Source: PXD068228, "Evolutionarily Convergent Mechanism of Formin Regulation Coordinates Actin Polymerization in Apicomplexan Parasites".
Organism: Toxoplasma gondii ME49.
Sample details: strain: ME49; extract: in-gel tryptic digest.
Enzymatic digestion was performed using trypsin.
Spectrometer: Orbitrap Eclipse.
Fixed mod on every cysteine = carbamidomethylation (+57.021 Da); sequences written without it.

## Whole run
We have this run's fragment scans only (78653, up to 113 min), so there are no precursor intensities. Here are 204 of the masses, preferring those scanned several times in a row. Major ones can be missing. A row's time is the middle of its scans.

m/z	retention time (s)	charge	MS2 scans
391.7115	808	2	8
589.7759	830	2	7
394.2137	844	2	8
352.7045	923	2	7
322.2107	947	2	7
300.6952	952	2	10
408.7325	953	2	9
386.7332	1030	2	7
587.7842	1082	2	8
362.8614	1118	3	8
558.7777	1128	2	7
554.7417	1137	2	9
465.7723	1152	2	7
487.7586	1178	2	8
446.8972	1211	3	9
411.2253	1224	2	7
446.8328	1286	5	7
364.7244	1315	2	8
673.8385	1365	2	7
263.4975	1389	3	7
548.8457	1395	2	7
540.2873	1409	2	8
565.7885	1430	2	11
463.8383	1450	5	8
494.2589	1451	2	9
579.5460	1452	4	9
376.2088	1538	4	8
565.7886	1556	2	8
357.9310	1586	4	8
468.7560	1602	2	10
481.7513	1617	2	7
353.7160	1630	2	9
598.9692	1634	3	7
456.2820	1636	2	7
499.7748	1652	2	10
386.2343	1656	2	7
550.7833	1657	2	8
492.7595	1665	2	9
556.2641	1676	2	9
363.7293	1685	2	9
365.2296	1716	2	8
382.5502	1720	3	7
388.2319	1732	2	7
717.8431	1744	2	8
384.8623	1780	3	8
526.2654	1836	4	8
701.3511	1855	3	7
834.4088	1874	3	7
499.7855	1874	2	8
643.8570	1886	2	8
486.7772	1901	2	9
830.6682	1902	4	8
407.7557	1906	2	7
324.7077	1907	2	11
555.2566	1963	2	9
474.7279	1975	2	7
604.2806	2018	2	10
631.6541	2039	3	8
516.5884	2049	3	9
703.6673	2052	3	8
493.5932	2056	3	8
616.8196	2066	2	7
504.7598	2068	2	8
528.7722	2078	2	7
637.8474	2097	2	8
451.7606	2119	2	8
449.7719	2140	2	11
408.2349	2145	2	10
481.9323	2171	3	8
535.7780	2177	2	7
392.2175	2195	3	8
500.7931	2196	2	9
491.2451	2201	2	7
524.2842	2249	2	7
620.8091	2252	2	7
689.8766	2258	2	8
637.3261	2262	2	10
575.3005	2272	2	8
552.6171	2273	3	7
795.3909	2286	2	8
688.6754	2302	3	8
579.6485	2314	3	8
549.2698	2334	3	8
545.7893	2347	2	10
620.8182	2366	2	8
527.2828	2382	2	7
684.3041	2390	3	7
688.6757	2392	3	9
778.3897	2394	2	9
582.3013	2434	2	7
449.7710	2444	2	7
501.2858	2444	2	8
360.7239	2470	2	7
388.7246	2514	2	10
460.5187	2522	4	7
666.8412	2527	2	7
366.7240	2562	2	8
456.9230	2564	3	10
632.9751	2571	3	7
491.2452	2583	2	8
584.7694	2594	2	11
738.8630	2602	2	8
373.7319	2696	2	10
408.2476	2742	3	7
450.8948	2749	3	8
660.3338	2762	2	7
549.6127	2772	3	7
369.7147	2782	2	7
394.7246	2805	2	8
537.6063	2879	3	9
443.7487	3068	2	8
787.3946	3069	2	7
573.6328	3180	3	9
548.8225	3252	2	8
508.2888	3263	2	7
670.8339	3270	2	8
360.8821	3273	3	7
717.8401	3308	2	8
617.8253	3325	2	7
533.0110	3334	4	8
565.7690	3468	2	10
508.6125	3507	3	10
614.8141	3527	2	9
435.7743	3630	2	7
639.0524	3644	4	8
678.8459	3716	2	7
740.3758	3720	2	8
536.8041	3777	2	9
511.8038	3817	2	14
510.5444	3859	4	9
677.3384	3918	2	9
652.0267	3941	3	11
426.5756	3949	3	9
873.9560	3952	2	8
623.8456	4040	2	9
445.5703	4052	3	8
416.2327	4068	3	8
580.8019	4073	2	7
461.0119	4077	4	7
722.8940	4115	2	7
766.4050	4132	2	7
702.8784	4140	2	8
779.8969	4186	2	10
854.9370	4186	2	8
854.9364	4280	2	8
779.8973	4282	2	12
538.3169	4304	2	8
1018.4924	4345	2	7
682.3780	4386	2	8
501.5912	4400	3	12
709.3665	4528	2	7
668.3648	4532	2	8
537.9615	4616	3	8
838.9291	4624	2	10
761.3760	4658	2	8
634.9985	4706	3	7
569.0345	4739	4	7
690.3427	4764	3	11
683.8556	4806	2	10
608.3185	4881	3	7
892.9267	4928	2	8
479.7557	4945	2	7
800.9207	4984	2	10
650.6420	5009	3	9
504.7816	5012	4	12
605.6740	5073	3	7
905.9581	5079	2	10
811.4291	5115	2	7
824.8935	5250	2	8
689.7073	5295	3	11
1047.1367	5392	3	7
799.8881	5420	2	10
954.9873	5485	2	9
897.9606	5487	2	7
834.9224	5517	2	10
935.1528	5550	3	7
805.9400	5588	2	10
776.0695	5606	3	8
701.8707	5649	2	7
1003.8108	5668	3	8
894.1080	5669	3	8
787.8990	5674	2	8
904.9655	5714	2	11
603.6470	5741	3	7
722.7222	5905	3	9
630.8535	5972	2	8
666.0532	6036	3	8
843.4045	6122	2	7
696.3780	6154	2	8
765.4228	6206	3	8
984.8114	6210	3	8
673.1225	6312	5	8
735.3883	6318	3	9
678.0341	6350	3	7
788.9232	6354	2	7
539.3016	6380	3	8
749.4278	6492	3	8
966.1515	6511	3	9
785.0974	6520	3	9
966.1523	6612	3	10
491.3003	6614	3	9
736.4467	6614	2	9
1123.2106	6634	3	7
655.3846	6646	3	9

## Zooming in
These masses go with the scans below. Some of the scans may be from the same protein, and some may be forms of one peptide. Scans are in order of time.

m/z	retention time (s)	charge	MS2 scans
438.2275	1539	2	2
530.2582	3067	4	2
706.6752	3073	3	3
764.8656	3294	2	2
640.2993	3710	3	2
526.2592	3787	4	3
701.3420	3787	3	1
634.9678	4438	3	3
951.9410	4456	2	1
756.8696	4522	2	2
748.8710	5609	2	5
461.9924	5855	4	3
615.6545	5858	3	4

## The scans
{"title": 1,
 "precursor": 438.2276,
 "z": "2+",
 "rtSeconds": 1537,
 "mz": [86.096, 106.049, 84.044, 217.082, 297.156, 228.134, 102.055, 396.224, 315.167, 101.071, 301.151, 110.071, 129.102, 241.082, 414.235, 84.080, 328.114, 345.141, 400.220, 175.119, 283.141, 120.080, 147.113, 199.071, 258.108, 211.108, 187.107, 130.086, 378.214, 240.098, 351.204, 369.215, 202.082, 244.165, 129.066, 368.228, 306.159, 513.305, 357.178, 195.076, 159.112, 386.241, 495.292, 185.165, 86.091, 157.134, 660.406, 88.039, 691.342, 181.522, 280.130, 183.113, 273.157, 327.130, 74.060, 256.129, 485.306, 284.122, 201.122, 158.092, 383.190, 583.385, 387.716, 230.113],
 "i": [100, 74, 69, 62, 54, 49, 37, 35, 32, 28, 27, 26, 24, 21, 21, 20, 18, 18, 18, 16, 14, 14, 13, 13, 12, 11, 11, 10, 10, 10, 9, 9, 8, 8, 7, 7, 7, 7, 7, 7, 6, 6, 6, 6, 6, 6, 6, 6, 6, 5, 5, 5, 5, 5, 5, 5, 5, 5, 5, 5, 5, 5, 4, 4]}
Peptide matches: {"INSVVQES": 0.99}
Annotation:
mz,ion
86.096,immonium L/I
106.049,y1+
84.044,immonium E-H2O
217.082,y2-H2O+
297.156,b3-H2O+
228.134,b2+
102.055,immonium E
396.224,b4-H2O+
315.167,b3+
101.071,immonium Q
301.151,internal-NSV
414.235,b4+
345.141,y3-H2O+
400.220,internal-NSVV
283.141,internal-NSV-H2O
258.108,internal-QE
211.108,b2-NH3+
187.107,internal-SV
240.098,internal-QE-H2O
202.082,internal-NS
513.305,b5+
357.178,internal-VQE
159.112,internal-SV-CO
386.241,a4+
495.292,b5-H2O+
88.039,y1-H2O+
485.306,a5+
230.113,internal-QE-CO

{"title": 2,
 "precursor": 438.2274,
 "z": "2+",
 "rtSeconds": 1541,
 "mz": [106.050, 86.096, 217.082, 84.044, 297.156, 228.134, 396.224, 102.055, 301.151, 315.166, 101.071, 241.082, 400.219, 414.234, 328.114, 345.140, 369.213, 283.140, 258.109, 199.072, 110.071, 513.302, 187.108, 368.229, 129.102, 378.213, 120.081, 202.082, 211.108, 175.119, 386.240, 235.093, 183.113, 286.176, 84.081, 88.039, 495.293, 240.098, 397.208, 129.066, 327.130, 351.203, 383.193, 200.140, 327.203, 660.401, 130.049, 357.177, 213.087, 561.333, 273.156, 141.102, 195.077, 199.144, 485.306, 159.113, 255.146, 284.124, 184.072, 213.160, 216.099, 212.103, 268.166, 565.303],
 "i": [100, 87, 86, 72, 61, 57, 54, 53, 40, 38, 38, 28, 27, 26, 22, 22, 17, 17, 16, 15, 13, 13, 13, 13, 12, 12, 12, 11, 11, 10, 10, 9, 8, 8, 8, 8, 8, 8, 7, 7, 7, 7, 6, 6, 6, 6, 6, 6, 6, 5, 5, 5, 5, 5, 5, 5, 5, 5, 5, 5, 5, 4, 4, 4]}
Same precursor as scan 1 and at about the same time. The peaks in common include scan 1's b2+, b3+, b4+, b5+ and y1+.
Peptide matches: {"INSVVQES": 0.99}
Annotation:
mz,ion
106.050,y1+
86.096,immonium L/I
217.082,y2-H2O+
84.044,immonium E-H2O
297.156,b3-H2O+
228.134,b2+
396.224,b4-H2O+
102.055,immonium E
301.151,internal-NSV
315.166,b3+
101.071,immonium Q
400.219,internal-NSVV
414.234,b4+
345.140,y3-H2O+
283.140,internal-NSV-H2O
258.109,internal-QE
513.302,b5+
187.108,internal-SV
202.082,internal-NS
211.108,b2-NH3+
386.240,a4+
235.093,y2+
286.176,internal-SVV
88.039,y1-H2O+
495.293,b5-H2O+
240.098,internal-QE-H2O
397.208,b4-NH3+
200.140,a2+
327.203,internal-VVQ
357.177,internal-VQE
199.144,internal-VV
485.306,a5+
159.113,internal-SV-CO
184.072,internal-NS-H2O
268.166,internal-SVV-H2O

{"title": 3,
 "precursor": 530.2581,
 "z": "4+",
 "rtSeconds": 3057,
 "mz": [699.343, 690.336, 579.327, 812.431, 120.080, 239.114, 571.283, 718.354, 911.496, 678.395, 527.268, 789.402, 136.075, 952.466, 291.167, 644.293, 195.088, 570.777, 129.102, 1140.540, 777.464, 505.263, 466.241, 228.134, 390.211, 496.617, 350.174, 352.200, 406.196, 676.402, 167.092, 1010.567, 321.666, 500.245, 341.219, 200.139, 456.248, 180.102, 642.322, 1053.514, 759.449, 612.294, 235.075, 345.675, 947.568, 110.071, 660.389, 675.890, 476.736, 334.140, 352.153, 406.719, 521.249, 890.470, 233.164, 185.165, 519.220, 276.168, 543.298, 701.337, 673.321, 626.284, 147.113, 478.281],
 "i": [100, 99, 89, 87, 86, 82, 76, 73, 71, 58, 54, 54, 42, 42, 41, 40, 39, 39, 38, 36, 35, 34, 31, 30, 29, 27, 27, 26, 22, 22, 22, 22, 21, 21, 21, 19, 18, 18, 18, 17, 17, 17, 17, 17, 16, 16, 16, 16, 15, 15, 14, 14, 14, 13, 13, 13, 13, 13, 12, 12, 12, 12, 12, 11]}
Peptide matches: {"AKGDAGAFLM(+15.99)STYVYHNTR": 0.99}
Annotation:
mz,ion
690.336,y5+
120.080,b3-H2O++
571.283,b7+
718.354,b8+
527.268,y4+
789.402,y6+
136.075,immonium Y
952.466,y7+
644.293,y10++
570.777,y9++
1140.540,y9+
390.211,y3+
500.245,b6+
200.139,b2+
1053.514,y8+
612.294,y10-CH4SO++
345.675,y5++
110.071,immonium H
476.736,y7++
334.140,internal-STY-H2O
352.153,internal-STY
276.168,y2+
701.337,b8-NH3+

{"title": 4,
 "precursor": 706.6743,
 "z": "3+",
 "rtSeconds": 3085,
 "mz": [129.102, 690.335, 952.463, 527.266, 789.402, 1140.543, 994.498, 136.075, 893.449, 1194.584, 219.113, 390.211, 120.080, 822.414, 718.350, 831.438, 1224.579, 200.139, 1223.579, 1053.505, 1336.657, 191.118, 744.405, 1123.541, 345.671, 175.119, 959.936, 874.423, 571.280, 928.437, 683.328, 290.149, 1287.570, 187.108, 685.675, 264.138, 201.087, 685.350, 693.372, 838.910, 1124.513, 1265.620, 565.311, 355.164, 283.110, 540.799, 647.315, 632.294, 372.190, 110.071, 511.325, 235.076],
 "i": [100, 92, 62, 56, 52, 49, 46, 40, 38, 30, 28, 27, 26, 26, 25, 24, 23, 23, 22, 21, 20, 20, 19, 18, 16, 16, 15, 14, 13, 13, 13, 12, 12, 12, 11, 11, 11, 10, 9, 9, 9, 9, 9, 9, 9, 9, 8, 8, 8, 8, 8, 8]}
The same neutral mass as scan 3, in a different charge state and at about the same time. Recurring here: that scan's y3+, y4+, y5+, y5++, y6+, y7+, y8+ and y9+.
Peptide matches: {"AKGDAGAFLM(+15.99)STYVYHNTR": 0.99}
Annotation:
mz,ion
690.335,y5+
952.463,y7+
527.266,y4+
789.402,y6+
1140.543,y9+
136.075,immonium Y
390.211,y3+
120.080,b3-H2O++
718.350,b8+
831.438,b9+
1224.579,y10-CH4SO+ iso1
200.139,b2+
1223.579,y10-CH4SO+
1053.505,y8+
1336.657,y11-CH4SO+
345.671,y5++
175.119,y1+
959.936,y17++
571.280,b7+
1287.570,y10+
264.138,y4++
355.164,b4-NH3+
372.190,b4+
110.071,immonium H
235.076,internal-M(+15.99)S
Looks chimeric with: FAAETAEQYAGVR/2 at m/z 706.84, with b2+ 219.113, b3+ 290.149, y5+ 565.311, y6+ 693.372, y7+ 822.414, y8+ 893.449, y9+ 994.498, y10+ 1123.541, y12+ 1265.620

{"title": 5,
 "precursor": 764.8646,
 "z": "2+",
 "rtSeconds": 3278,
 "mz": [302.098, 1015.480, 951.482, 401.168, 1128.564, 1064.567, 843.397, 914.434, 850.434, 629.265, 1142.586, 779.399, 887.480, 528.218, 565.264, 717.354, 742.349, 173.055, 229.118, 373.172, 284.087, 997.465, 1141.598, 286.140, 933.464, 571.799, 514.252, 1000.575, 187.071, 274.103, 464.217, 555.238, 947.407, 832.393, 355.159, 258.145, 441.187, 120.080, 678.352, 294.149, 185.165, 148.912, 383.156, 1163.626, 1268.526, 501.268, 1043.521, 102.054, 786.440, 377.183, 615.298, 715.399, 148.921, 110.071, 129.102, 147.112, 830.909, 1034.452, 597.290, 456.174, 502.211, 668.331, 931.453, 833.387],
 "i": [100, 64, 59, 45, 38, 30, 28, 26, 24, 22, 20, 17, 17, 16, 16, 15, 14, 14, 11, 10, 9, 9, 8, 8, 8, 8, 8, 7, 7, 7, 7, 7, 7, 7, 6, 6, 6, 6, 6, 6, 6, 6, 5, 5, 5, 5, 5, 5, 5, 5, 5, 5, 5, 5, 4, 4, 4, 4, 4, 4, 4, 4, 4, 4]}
Peptide matches: {"DGEVITATITSM(+15.99)M(+15.99)K": 0.99}
Annotation:
mz,ion
302.098,b3+
1015.480,y9+
951.482,y9-CH4SO+
401.168,b4+
1128.564,y10+
1064.567,y10-CH4SO+
843.397,y7+
914.434,y8+
850.434,y8-CH4SO+
629.265,y5+
779.399,y7-CH4SO+
528.218,y4+
565.264,y5-CH4SO+
742.349,y6+
173.055,b2+
229.118,internal-EV
373.172,a4+
284.087,b3-H2O+
997.465,y9-H2O+
286.140,internal-GEV
514.252,b5+
187.071,internal-GE
274.103,a3+
464.217,y4-CH4SO+
441.187,y3+
678.352,y6-CH4SO+
294.149,y2+
383.156,b4-H2O+
102.054,immonium E
377.183,y3-CH4SO+
615.298,b6+
129.102,y1-H2O+
147.112,y1+
597.290,b6-H2O+
668.331,b7-H2O+

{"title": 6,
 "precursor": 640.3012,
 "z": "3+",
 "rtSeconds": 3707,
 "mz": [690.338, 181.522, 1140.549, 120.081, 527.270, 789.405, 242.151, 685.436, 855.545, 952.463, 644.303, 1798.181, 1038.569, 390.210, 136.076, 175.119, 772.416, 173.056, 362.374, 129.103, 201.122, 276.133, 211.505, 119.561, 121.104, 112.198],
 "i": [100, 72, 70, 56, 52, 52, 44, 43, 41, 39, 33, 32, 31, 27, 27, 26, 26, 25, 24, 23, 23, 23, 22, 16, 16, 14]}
Against scan 4, this peptide measures about 199.12 Da lighter. Recurring here: scan 4's y1+, y3+, y4+, y5+, y6+, y7+ and y9+.
Peptide matches: {"GDAGAFLM(+15.99)STYVYHNTR": 0.90}
Annotation:
mz,ion
690.338,y5+
1140.549,y9+
120.081,immonium F
527.270,y4+
789.405,y6+
952.463,y7+
644.303,y10++
390.210,y3+
136.076,immonium Y
175.119,y1+
173.056,b2+
276.133,internal-GAF

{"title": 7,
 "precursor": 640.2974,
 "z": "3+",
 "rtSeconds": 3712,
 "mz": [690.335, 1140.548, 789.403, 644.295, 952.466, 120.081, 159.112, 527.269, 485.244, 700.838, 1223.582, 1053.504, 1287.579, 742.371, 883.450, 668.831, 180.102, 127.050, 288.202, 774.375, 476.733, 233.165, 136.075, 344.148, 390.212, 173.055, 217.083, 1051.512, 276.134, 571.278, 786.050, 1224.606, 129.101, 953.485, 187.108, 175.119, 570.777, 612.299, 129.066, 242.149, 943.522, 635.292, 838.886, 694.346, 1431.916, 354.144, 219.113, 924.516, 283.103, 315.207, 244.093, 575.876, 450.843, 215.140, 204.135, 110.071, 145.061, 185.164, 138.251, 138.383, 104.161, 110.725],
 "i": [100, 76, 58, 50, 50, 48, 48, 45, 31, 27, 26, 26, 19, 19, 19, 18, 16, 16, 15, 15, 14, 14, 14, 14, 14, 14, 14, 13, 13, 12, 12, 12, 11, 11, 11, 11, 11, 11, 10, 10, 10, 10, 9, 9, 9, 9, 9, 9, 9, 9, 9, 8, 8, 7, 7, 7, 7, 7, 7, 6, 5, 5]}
The same precursor as scan 6 and at about the same time. Recurring here: that scan's y1+, y3+, y4+, y5+, y6+, y7+, y9+ and y10++.
Peptide matches: {"GDAGAFLM(+15.99)STYVYHNTR": 0.99}
Annotation:
mz,ion
690.335,y5+
1140.548,y9+
789.403,y6+
644.295,y10++
952.466,y7+
120.081,immonium F
527.269,y4+
700.838,y11++
1223.582,y10-CH4SO+
1053.504,y8+
1287.579,y10+
742.371,y12-CH4SO++
774.375,y12++
476.733,y7++
136.075,immonium Y
390.212,y3+
173.055,b2+
276.134,internal-GAF
571.278,y9++ iso1
175.119,y1+
570.777,y9++
612.299,y10-CH4SO++
129.066,internal-AG
635.292,y10-H2O++
354.144,b5-H2O+
219.113,internal-AF
283.103,b4-H2O+
244.093,b3+
110.071,immonium H
145.061,a2+

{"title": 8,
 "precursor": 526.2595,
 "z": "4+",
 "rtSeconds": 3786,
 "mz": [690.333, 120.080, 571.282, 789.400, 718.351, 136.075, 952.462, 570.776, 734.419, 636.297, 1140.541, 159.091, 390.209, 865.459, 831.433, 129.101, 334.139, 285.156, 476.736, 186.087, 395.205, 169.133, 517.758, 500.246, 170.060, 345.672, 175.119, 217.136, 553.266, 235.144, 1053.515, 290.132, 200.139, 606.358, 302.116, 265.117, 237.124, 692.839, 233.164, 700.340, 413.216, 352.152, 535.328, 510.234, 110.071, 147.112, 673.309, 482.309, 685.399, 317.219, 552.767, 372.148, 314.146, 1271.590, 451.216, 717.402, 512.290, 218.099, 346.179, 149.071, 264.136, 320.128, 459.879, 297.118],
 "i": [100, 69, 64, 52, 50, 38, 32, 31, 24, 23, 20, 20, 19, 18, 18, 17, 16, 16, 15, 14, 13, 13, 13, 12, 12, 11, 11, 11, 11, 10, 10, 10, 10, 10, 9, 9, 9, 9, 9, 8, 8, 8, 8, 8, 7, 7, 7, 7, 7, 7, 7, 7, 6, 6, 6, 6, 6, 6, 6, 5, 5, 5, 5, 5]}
Against scan 4, this peptide measures about 15.99 Da lighter. The peaks in common include that scan's y3+, y4++, y5+, y5++, y6+, y7+, y8+ and y9+. Moved by the same mass: that scan's y10+ to 1271.590.
Peptide matches: {"AKGDAGAFLMSTYVYHNTR": 0.99}
Annotation:
mz,ion
690.333,y5+
120.080,b3-H2O++
571.282,b7+
789.400,y6+
718.351,b8+
136.075,immonium Y
952.462,y7+
570.776,y9++
636.297,y10++
1140.541,y9+
390.209,y3+
831.433,b9+
334.139,internal-STY-H2O
476.736,y7++
395.205,y6++
500.246,b6+
345.672,y5++
175.119,y1+
553.266,b7-H2O+
1053.515,y8+
200.139,b2+
302.116,internal-MST-H2O
265.117,internal-TY
237.124,internal-TY-CO
692.839,y11++
700.340,b8-H2O+
352.152,internal-STY
110.071,immonium H
673.309,y5-NH3+
1271.590,y10+
451.216,internal-STYV
264.136,y4++
320.128,internal-MST
Looks chimeric with: WMQAFAAVK/2 at m/z 526.27, with y1+ 147.112, y3+ 317.219, y5+ 535.328, y6+ 606.358, y7+ 734.419, y8+ 865.459

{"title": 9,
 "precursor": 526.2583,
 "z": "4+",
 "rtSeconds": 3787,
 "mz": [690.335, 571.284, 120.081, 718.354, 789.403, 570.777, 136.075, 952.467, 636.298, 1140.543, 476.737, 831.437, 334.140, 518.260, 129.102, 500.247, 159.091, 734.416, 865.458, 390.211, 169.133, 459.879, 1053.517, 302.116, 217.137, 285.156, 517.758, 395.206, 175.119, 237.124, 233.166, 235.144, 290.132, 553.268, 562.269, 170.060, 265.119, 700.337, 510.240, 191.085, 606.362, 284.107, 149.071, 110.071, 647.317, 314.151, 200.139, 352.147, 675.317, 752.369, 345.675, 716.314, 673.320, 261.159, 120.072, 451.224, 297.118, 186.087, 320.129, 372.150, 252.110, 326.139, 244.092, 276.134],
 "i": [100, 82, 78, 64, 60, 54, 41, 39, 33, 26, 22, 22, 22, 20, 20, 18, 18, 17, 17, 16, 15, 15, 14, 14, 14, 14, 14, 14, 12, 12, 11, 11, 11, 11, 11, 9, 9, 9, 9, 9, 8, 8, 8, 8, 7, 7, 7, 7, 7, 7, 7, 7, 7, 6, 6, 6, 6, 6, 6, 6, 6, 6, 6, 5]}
The same precursor as scan 8 and at about the same time. Recurring here: scan 8's y6+, y6++, y7+, y7++, y8+, y9+, y9++ and y10++.
Peptide matches: {"AKGDAGAFLMSTYVYHNTR": 0.99}
Annotation:
mz,ion
690.335,y5+
571.284,b7+
120.081,b3-H2O++
718.354,b8+
789.403,y6+
570.777,y9++
136.075,immonium Y
952.467,y7+
636.298,y10++
1140.543,y9+
476.737,y7++
831.437,b9+
518.260,y8-H2O++
500.247,b6+
390.211,y3+
1053.517,y8+
302.116,internal-MST-H2O
395.206,y6++
175.119,y1+
237.124,internal-TY-CO
233.166,internal-FL-CO
562.269,y9-NH3++
265.119,internal-TY
700.337,b8-H2O+
510.240,y4-NH3+
110.071,immonium H
200.139,b2+
345.675,y5++
261.159,internal-FL
320.129,internal-MST
252.110,internal-HN
244.092,internal-GDA
276.134,internal-GAF

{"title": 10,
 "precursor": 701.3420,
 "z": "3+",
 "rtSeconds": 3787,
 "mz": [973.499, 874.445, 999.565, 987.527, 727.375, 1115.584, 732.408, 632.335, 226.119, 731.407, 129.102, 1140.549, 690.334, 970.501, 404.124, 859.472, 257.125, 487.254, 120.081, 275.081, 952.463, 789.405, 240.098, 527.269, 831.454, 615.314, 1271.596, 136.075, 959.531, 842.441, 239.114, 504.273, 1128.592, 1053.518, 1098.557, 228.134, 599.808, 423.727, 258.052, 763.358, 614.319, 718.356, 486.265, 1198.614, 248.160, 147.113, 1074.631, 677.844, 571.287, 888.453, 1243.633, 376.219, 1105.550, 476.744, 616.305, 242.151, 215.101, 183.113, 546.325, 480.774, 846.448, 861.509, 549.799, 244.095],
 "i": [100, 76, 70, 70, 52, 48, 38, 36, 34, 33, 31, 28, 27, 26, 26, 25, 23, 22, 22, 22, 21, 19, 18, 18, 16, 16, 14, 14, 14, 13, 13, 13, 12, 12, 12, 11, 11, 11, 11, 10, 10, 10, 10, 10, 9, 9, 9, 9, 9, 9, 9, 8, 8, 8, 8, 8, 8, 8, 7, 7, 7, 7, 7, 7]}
The same neutral mass as scan 9, in a different charge state and at about the same time. Recurring here: scan 9's b7+, b8+, y5+, y6+, y7+, y7++, y8+ and y9+.
Peptide matches: {"AKGDAGAFLMSTYVYHNTR": 0.99}
Annotation:
mz,ion
1140.549,y9+
690.334,y5+
120.081,b3-H2O++
952.463,y7+
789.405,y6+
527.269,y4+
1271.596,y10+
136.075,immonium Y
1053.518,y8+
718.356,b8+
571.287,b7+
476.744,y7++
183.113,b2-NH3+
Looks chimeric with: VQDRLDFLQQQVQQQTK/3 at m/z 701.37, with y1+ 147.113, b2+ 228.134, y2+ 248.160, y3+ 376.219, b6+ 727.375, y6+ 731.407, y7+ 859.472, b7+ 874.445, b8+ 987.527, b9+ 1115.584

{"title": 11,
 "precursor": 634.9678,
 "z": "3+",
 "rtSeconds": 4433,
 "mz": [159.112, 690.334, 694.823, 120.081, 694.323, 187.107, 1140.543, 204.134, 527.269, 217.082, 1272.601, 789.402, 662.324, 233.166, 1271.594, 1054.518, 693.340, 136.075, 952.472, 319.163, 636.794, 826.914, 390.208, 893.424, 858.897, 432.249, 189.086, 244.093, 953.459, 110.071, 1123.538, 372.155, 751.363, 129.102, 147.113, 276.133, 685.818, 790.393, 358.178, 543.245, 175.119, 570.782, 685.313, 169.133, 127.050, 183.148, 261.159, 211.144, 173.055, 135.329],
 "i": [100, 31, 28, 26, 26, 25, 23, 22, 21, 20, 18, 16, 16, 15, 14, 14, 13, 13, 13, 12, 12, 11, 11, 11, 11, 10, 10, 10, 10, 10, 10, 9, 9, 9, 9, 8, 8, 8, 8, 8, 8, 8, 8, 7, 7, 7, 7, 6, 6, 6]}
Relative to scan 7, the neutral mass is about 15.99 Da lighter. The peaks in common include that scan's y1+, y3+, y4+, y5+, y6+, y7+, y9+ and y9++. Moved by the same mass: scan 7's y10+ to 1271.594.
Peptide matches: {"GDAGAFLMSTYVYHNTR": 0.99}
Annotation:
mz,ion
690.334,y5+
120.081,immonium F
1140.543,y9+
527.269,y4+
1272.601,y10+ iso1
789.402,y6+
1271.594,y10+
136.075,immonium Y
952.472,y7+
390.208,y3+
244.093,b3+
110.071,immonium H
1123.538,y9-NH3+
372.155,b5+
276.133,internal-GAF
175.119,y1+
570.782,y9++
173.055,b2+

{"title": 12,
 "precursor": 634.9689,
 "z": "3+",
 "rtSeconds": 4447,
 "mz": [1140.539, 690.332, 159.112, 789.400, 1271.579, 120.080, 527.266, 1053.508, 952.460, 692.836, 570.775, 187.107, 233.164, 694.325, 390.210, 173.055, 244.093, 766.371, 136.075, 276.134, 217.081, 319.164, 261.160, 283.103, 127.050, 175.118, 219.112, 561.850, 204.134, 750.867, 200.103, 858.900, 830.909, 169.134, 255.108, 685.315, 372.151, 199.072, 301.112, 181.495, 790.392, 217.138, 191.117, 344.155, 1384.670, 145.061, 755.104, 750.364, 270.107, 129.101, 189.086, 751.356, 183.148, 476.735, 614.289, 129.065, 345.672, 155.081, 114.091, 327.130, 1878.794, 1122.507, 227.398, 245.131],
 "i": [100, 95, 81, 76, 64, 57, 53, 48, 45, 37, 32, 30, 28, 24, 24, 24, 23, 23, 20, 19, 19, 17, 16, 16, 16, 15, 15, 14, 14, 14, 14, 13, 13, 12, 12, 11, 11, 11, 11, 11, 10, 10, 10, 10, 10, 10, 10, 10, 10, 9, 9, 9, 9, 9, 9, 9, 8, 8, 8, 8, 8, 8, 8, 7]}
The same precursor as scan 11 and at about the same time. Shared peaks include scan 11's y3+, y4+, y5+, y6+, y7+, y9+, y9++ and y10+.
Peptide matches: {"GDAGAFLMSTYVYHNTR": 0.90}
Annotation:
mz,ion
1140.539,y9+
690.332,y5+
789.400,y6+
1271.579,y10+
120.080,immonium F
527.266,y4+
1053.508,y8+
952.460,y7+
692.836,y11++
570.775,y9++
233.164,internal-FL-CO
390.210,y3+
173.055,b2+
244.093,b3+
766.371,y12++
136.075,immonium Y
276.134,internal-GAF
261.160,internal-FL
283.103,b4-H2O+
175.118,y1+
219.112,internal-AF
200.103,internal-AGA
372.151,b5+
301.112,b4+
217.138,internal-LM-CO
191.117,internal-AF-CO
344.155,a5+
1384.670,y11+
145.061,a2+
189.086,internal-ST
476.735,y7++
614.289,b7-H2O+
129.065,internal-AG
345.672,y5++
245.131,internal-LM

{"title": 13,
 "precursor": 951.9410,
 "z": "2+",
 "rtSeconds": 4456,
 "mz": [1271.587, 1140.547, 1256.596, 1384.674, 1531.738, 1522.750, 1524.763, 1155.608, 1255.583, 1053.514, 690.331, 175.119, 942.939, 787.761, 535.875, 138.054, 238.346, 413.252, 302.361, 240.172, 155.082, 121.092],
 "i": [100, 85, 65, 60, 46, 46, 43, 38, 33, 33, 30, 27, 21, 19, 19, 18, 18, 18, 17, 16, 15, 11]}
Same neutral mass as scan 11, in a different charge state and at about the same time. The peaks in common include scan 11's y1+, y5+, y9+ and y10+.
Peptide matches: {"GDAGAFLMSTYVYHNTR": 0.90}
Annotation:
mz,ion
1271.587,y10+
1140.547,y9+
1384.674,y11+
1531.738,y12+
1053.514,y8+
690.331,y5+
175.119,y1+
942.939,prec-H2O++

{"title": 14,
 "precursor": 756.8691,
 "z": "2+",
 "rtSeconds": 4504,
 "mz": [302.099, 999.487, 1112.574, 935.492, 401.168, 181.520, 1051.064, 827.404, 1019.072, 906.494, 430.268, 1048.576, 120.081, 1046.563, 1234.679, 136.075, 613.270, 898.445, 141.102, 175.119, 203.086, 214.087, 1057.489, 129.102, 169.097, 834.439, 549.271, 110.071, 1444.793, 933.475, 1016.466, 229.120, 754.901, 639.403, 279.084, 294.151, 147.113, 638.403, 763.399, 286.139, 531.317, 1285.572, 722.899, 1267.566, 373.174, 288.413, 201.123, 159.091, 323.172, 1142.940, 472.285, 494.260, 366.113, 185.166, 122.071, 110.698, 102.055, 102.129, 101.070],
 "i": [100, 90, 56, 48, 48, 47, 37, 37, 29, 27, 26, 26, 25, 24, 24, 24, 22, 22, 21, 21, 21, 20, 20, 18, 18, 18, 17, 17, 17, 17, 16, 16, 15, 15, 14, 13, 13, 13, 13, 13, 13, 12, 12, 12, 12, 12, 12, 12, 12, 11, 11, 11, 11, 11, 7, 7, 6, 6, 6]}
Relative to scan 5, the neutral mass is about 15.99 Da lighter. The peaks in common include that scan's b3+, b4+, y1+ and y2+. Shifted by that mass: that scan's y5+ to 613.270, y7+ to 827.404, y8+ to 898.445, y9+ to 999.487, y10+ to 1112.574.
Peptide matches: {"DGEVITATITSMM(+15.99)K": 0.85, "DGEVITATITSM(+15.99)MK": 0.10}
Same sequence; the site is what is uncertain.
Annotation under the best match:
mz,ion
302.099,b3+
999.487,y9+
1112.574,y10+
935.492,y9-CH4SO+
401.168,b4+
827.404,y7+
1048.576,y10-CH4SO+
613.270,y5+
898.445,y8+
129.102,y1-H2O+
834.439,y8-CH4SO+
549.271,y5-CH4SO+
294.151,y2+
147.113,y1+
286.139,internal-GEV
373.174,a4+
102.055,immonium E

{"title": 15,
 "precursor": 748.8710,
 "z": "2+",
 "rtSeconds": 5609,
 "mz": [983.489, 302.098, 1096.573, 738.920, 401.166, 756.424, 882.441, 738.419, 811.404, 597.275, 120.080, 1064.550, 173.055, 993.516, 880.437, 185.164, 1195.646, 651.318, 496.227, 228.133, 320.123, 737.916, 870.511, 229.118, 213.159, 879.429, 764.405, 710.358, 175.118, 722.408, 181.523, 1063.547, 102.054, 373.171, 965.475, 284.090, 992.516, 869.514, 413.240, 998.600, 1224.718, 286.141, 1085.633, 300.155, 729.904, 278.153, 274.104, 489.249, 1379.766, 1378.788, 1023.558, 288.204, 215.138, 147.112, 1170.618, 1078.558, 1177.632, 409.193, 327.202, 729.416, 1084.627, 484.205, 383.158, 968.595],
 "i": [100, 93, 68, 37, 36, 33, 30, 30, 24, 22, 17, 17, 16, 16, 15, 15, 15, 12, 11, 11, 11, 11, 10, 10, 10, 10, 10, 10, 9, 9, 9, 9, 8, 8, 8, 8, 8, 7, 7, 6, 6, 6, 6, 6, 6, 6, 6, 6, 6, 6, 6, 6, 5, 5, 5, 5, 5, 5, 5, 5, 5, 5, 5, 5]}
Against scan 14, this peptide measures about 16.00 Da lighter. Recurring here: that scan's b3+, b4+ and y1+. Shifted by that mass: that scan's y2+ to 278.153, y5+ to 597.275, y7+ to 811.404, y8+ to 882.441, y9+ to 983.489.
Peptide matches: {"DGEVITATITSMMK": 0.99}
Annotation:
mz,ion
983.489,y9+
302.098,b3+
1096.573,y10+
401.166,b4+
882.441,y8+
811.404,y7+
597.275,y5+
173.055,b2+
185.164,internal-VI-CO
1195.646,y11+
496.227,y4+
229.118,internal-EV
213.159,internal-VI
710.358,y6+
102.054,immonium E
373.171,a4+
965.475,y9-H2O+
284.090,b3-H2O+
286.141,internal-GEV
278.153,y2+
274.104,a3+
215.138,internal-IT
147.112,y1+
1078.558,y10-H2O+
1177.632,y11-H2O+
409.193,y3+
383.158,b4-H2O+

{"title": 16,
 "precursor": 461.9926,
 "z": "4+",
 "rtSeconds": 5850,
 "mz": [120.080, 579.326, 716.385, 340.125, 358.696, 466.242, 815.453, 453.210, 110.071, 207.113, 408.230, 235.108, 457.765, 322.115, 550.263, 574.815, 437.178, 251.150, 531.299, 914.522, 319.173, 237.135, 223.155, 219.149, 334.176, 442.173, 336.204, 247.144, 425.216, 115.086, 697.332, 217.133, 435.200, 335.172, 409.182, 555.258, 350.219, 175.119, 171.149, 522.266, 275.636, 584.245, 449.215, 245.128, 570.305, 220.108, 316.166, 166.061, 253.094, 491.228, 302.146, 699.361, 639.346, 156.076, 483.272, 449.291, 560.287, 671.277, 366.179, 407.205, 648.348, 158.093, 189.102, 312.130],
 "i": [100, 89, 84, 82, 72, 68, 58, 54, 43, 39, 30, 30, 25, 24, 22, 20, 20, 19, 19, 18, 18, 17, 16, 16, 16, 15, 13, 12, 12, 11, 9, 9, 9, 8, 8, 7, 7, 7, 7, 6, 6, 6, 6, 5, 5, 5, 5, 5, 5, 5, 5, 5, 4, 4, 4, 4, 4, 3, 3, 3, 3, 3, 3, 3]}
Peptide matches: {"SDHIPFSFVVHLFGSR": 0.99}
Annotation:
mz,ion
120.080,immonium F
579.326,y5+
716.385,y6+
340.125,b3+
358.696,y6++
466.242,y4+
815.453,y7+
453.210,b4+
110.071,immonium H
207.113,internal-FS-CO
408.230,y7++
235.108,internal-FS
457.765,y8++
322.115,b3-H2O+
550.263,b5+
574.815,y10++
251.150,internal-HI
531.299,y9++
914.522,y8+
319.173,y3+
237.135,internal-VH
223.155,internal-HI-CO
219.149,internal-FV-CO
334.176,internal-SFV
336.204,internal-VVH
247.144,internal-FV
425.216,a4+
697.332,b6+
435.200,b4-H2O+
350.219,internal-VHL
175.119,y1+
522.266,a5+
275.636,b5++
449.215,y4-NH3+
245.128,y2-NH3+
316.166,internal-SFV-H2O
253.094,internal-DH
302.146,y3-NH3+
699.361,y6-NH3+
639.346,y11-H2O++
483.272,internal-FVVH
449.291,internal-VVHL
366.179,internal-DHI
648.348,y11++
158.093,y1-NH3+
312.130,a3+

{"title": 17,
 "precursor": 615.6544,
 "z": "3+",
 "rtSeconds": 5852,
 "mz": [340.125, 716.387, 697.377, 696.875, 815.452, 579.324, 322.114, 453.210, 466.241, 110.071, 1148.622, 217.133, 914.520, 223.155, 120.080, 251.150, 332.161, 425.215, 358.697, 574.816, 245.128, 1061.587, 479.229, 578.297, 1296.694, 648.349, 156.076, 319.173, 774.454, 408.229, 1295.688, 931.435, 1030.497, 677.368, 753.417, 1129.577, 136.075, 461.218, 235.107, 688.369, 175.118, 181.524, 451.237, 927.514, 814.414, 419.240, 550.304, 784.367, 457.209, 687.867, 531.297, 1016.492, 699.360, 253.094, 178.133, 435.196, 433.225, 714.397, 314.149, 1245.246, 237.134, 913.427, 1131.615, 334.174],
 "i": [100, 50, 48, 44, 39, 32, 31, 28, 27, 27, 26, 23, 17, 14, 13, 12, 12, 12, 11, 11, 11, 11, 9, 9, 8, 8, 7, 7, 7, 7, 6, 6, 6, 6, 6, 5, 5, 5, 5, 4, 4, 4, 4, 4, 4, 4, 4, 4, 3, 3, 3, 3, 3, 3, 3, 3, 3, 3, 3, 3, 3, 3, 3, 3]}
The same neutral mass as scan 16, at another charge and at about the same time. The peaks in common include that scan's y6+, y6++, y7+, y7++, y8+, y9++, y10++ and y11++.
Peptide matches: {"SDHIPFSFVVHLFGSR": 0.99}
Annotation:
mz,ion
340.125,b3+
716.387,y6+
697.377,y12++ iso1
696.875,y12++
815.452,y7+
579.324,y5+
322.114,b3-H2O+
453.210,b4+
466.241,y4+
110.071,immonium H
1148.622,y10+
914.520,y8+
223.155,internal-HI-CO
120.080,immonium F
251.150,internal-HI
332.161,internal-PFS
425.215,a4+
358.697,y6++
574.816,y10++
245.128,y2-NH3+
1061.587,y9+
479.229,internal-PFSF
578.297,internal-PFSFV
1296.694,y11+ iso1
648.349,y11++
319.173,y3+
408.229,y7++
1295.688,y11+
931.435,b8+
1030.497,b9+
677.368,internal-PFSFVV
753.417,y13++
1129.577,b10+
235.107,internal-FS
688.369,y12-NH3++
175.118,y1+
784.367,b7+
457.209,b8-H2O++
687.867,y12-H2O++
531.297,y9++
699.360,y6-NH3+
253.094,internal-DH
435.196,b4-H2O+
314.149,internal-PFS-H2O
237.134,internal-VH
913.427,b8-H2O+
334.174,internal-SFV

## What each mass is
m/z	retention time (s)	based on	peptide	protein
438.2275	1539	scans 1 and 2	INSVVQES	Inositol polyphosphate-related phosphatase domain-containing protein (S8GNW3)
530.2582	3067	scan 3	AKGDAGAFLM(+15.99)STYVYHNTR	Inositol polyphosphate-related phosphatase domain-containing protein (S8GNW3)
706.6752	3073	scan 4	AKGDAGAFLM(+15.99)STYVYHNTR	Inositol polyphosphate-related phosphatase domain-containing protein (S8GNW3)
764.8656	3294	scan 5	DGEVITATITSM(+15.99)M(+15.99)K	Inositol polyphosphate-related phosphatase domain-containing protein (S8GNW3)
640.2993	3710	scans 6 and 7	GDAGAFLM(+15.99)STYVYHNTR	Inositol polyphosphate-related phosphatase domain-containing protein (S8GNW3)
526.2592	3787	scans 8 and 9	AKGDAGAFLMSTYVYHNTR	Inositol polyphosphate-related phosphatase domain-containing protein (S8GNW3)
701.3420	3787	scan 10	AKGDAGAFLMSTYVYHNTR	Inositol polyphosphate-related phosphatase domain-containing protein (S8GNW3)
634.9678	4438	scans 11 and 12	GDAGAFLMSTYVYHNTR	Inositol polyphosphate-related phosphatase domain-containing protein (S8GNW3)
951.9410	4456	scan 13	GDAGAFLMSTYVYHNTR	Inositol polyphosphate-related phosphatase domain-containing protein (S8GNW3)
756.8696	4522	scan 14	DGEVITATITSMM(+15.99)K (site uncertain)	Inositol polyphosphate-related phosphatase domain-containing protein (S8GNW3)
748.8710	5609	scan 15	DGEVITATITSMMK	Inositol polyphosphate-related phosphatase domain-containing protein (S8GNW3)
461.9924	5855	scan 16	SDHIPFSFVVHLFGSR	Inositol polyphosphate-related phosphatase domain-containing protein (S8GNW3)
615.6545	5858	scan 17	SDHIPFSFVVHLFGSR	Inositol polyphosphate-related phosphatase domain-containing protein (S8GNW3)

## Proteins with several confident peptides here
- Scans 1, 2, 3, 4, 5, 6, 7, 8, 9, 10, 11, 12, 13, 14, 15, 16 and 17: 5 peptides of Inositol polyphosphate-related phosphatase domain-containing protein (TGME49_202200, S8GNW3). These scans cover residues 714-727 and 751-793 of its 793 residues.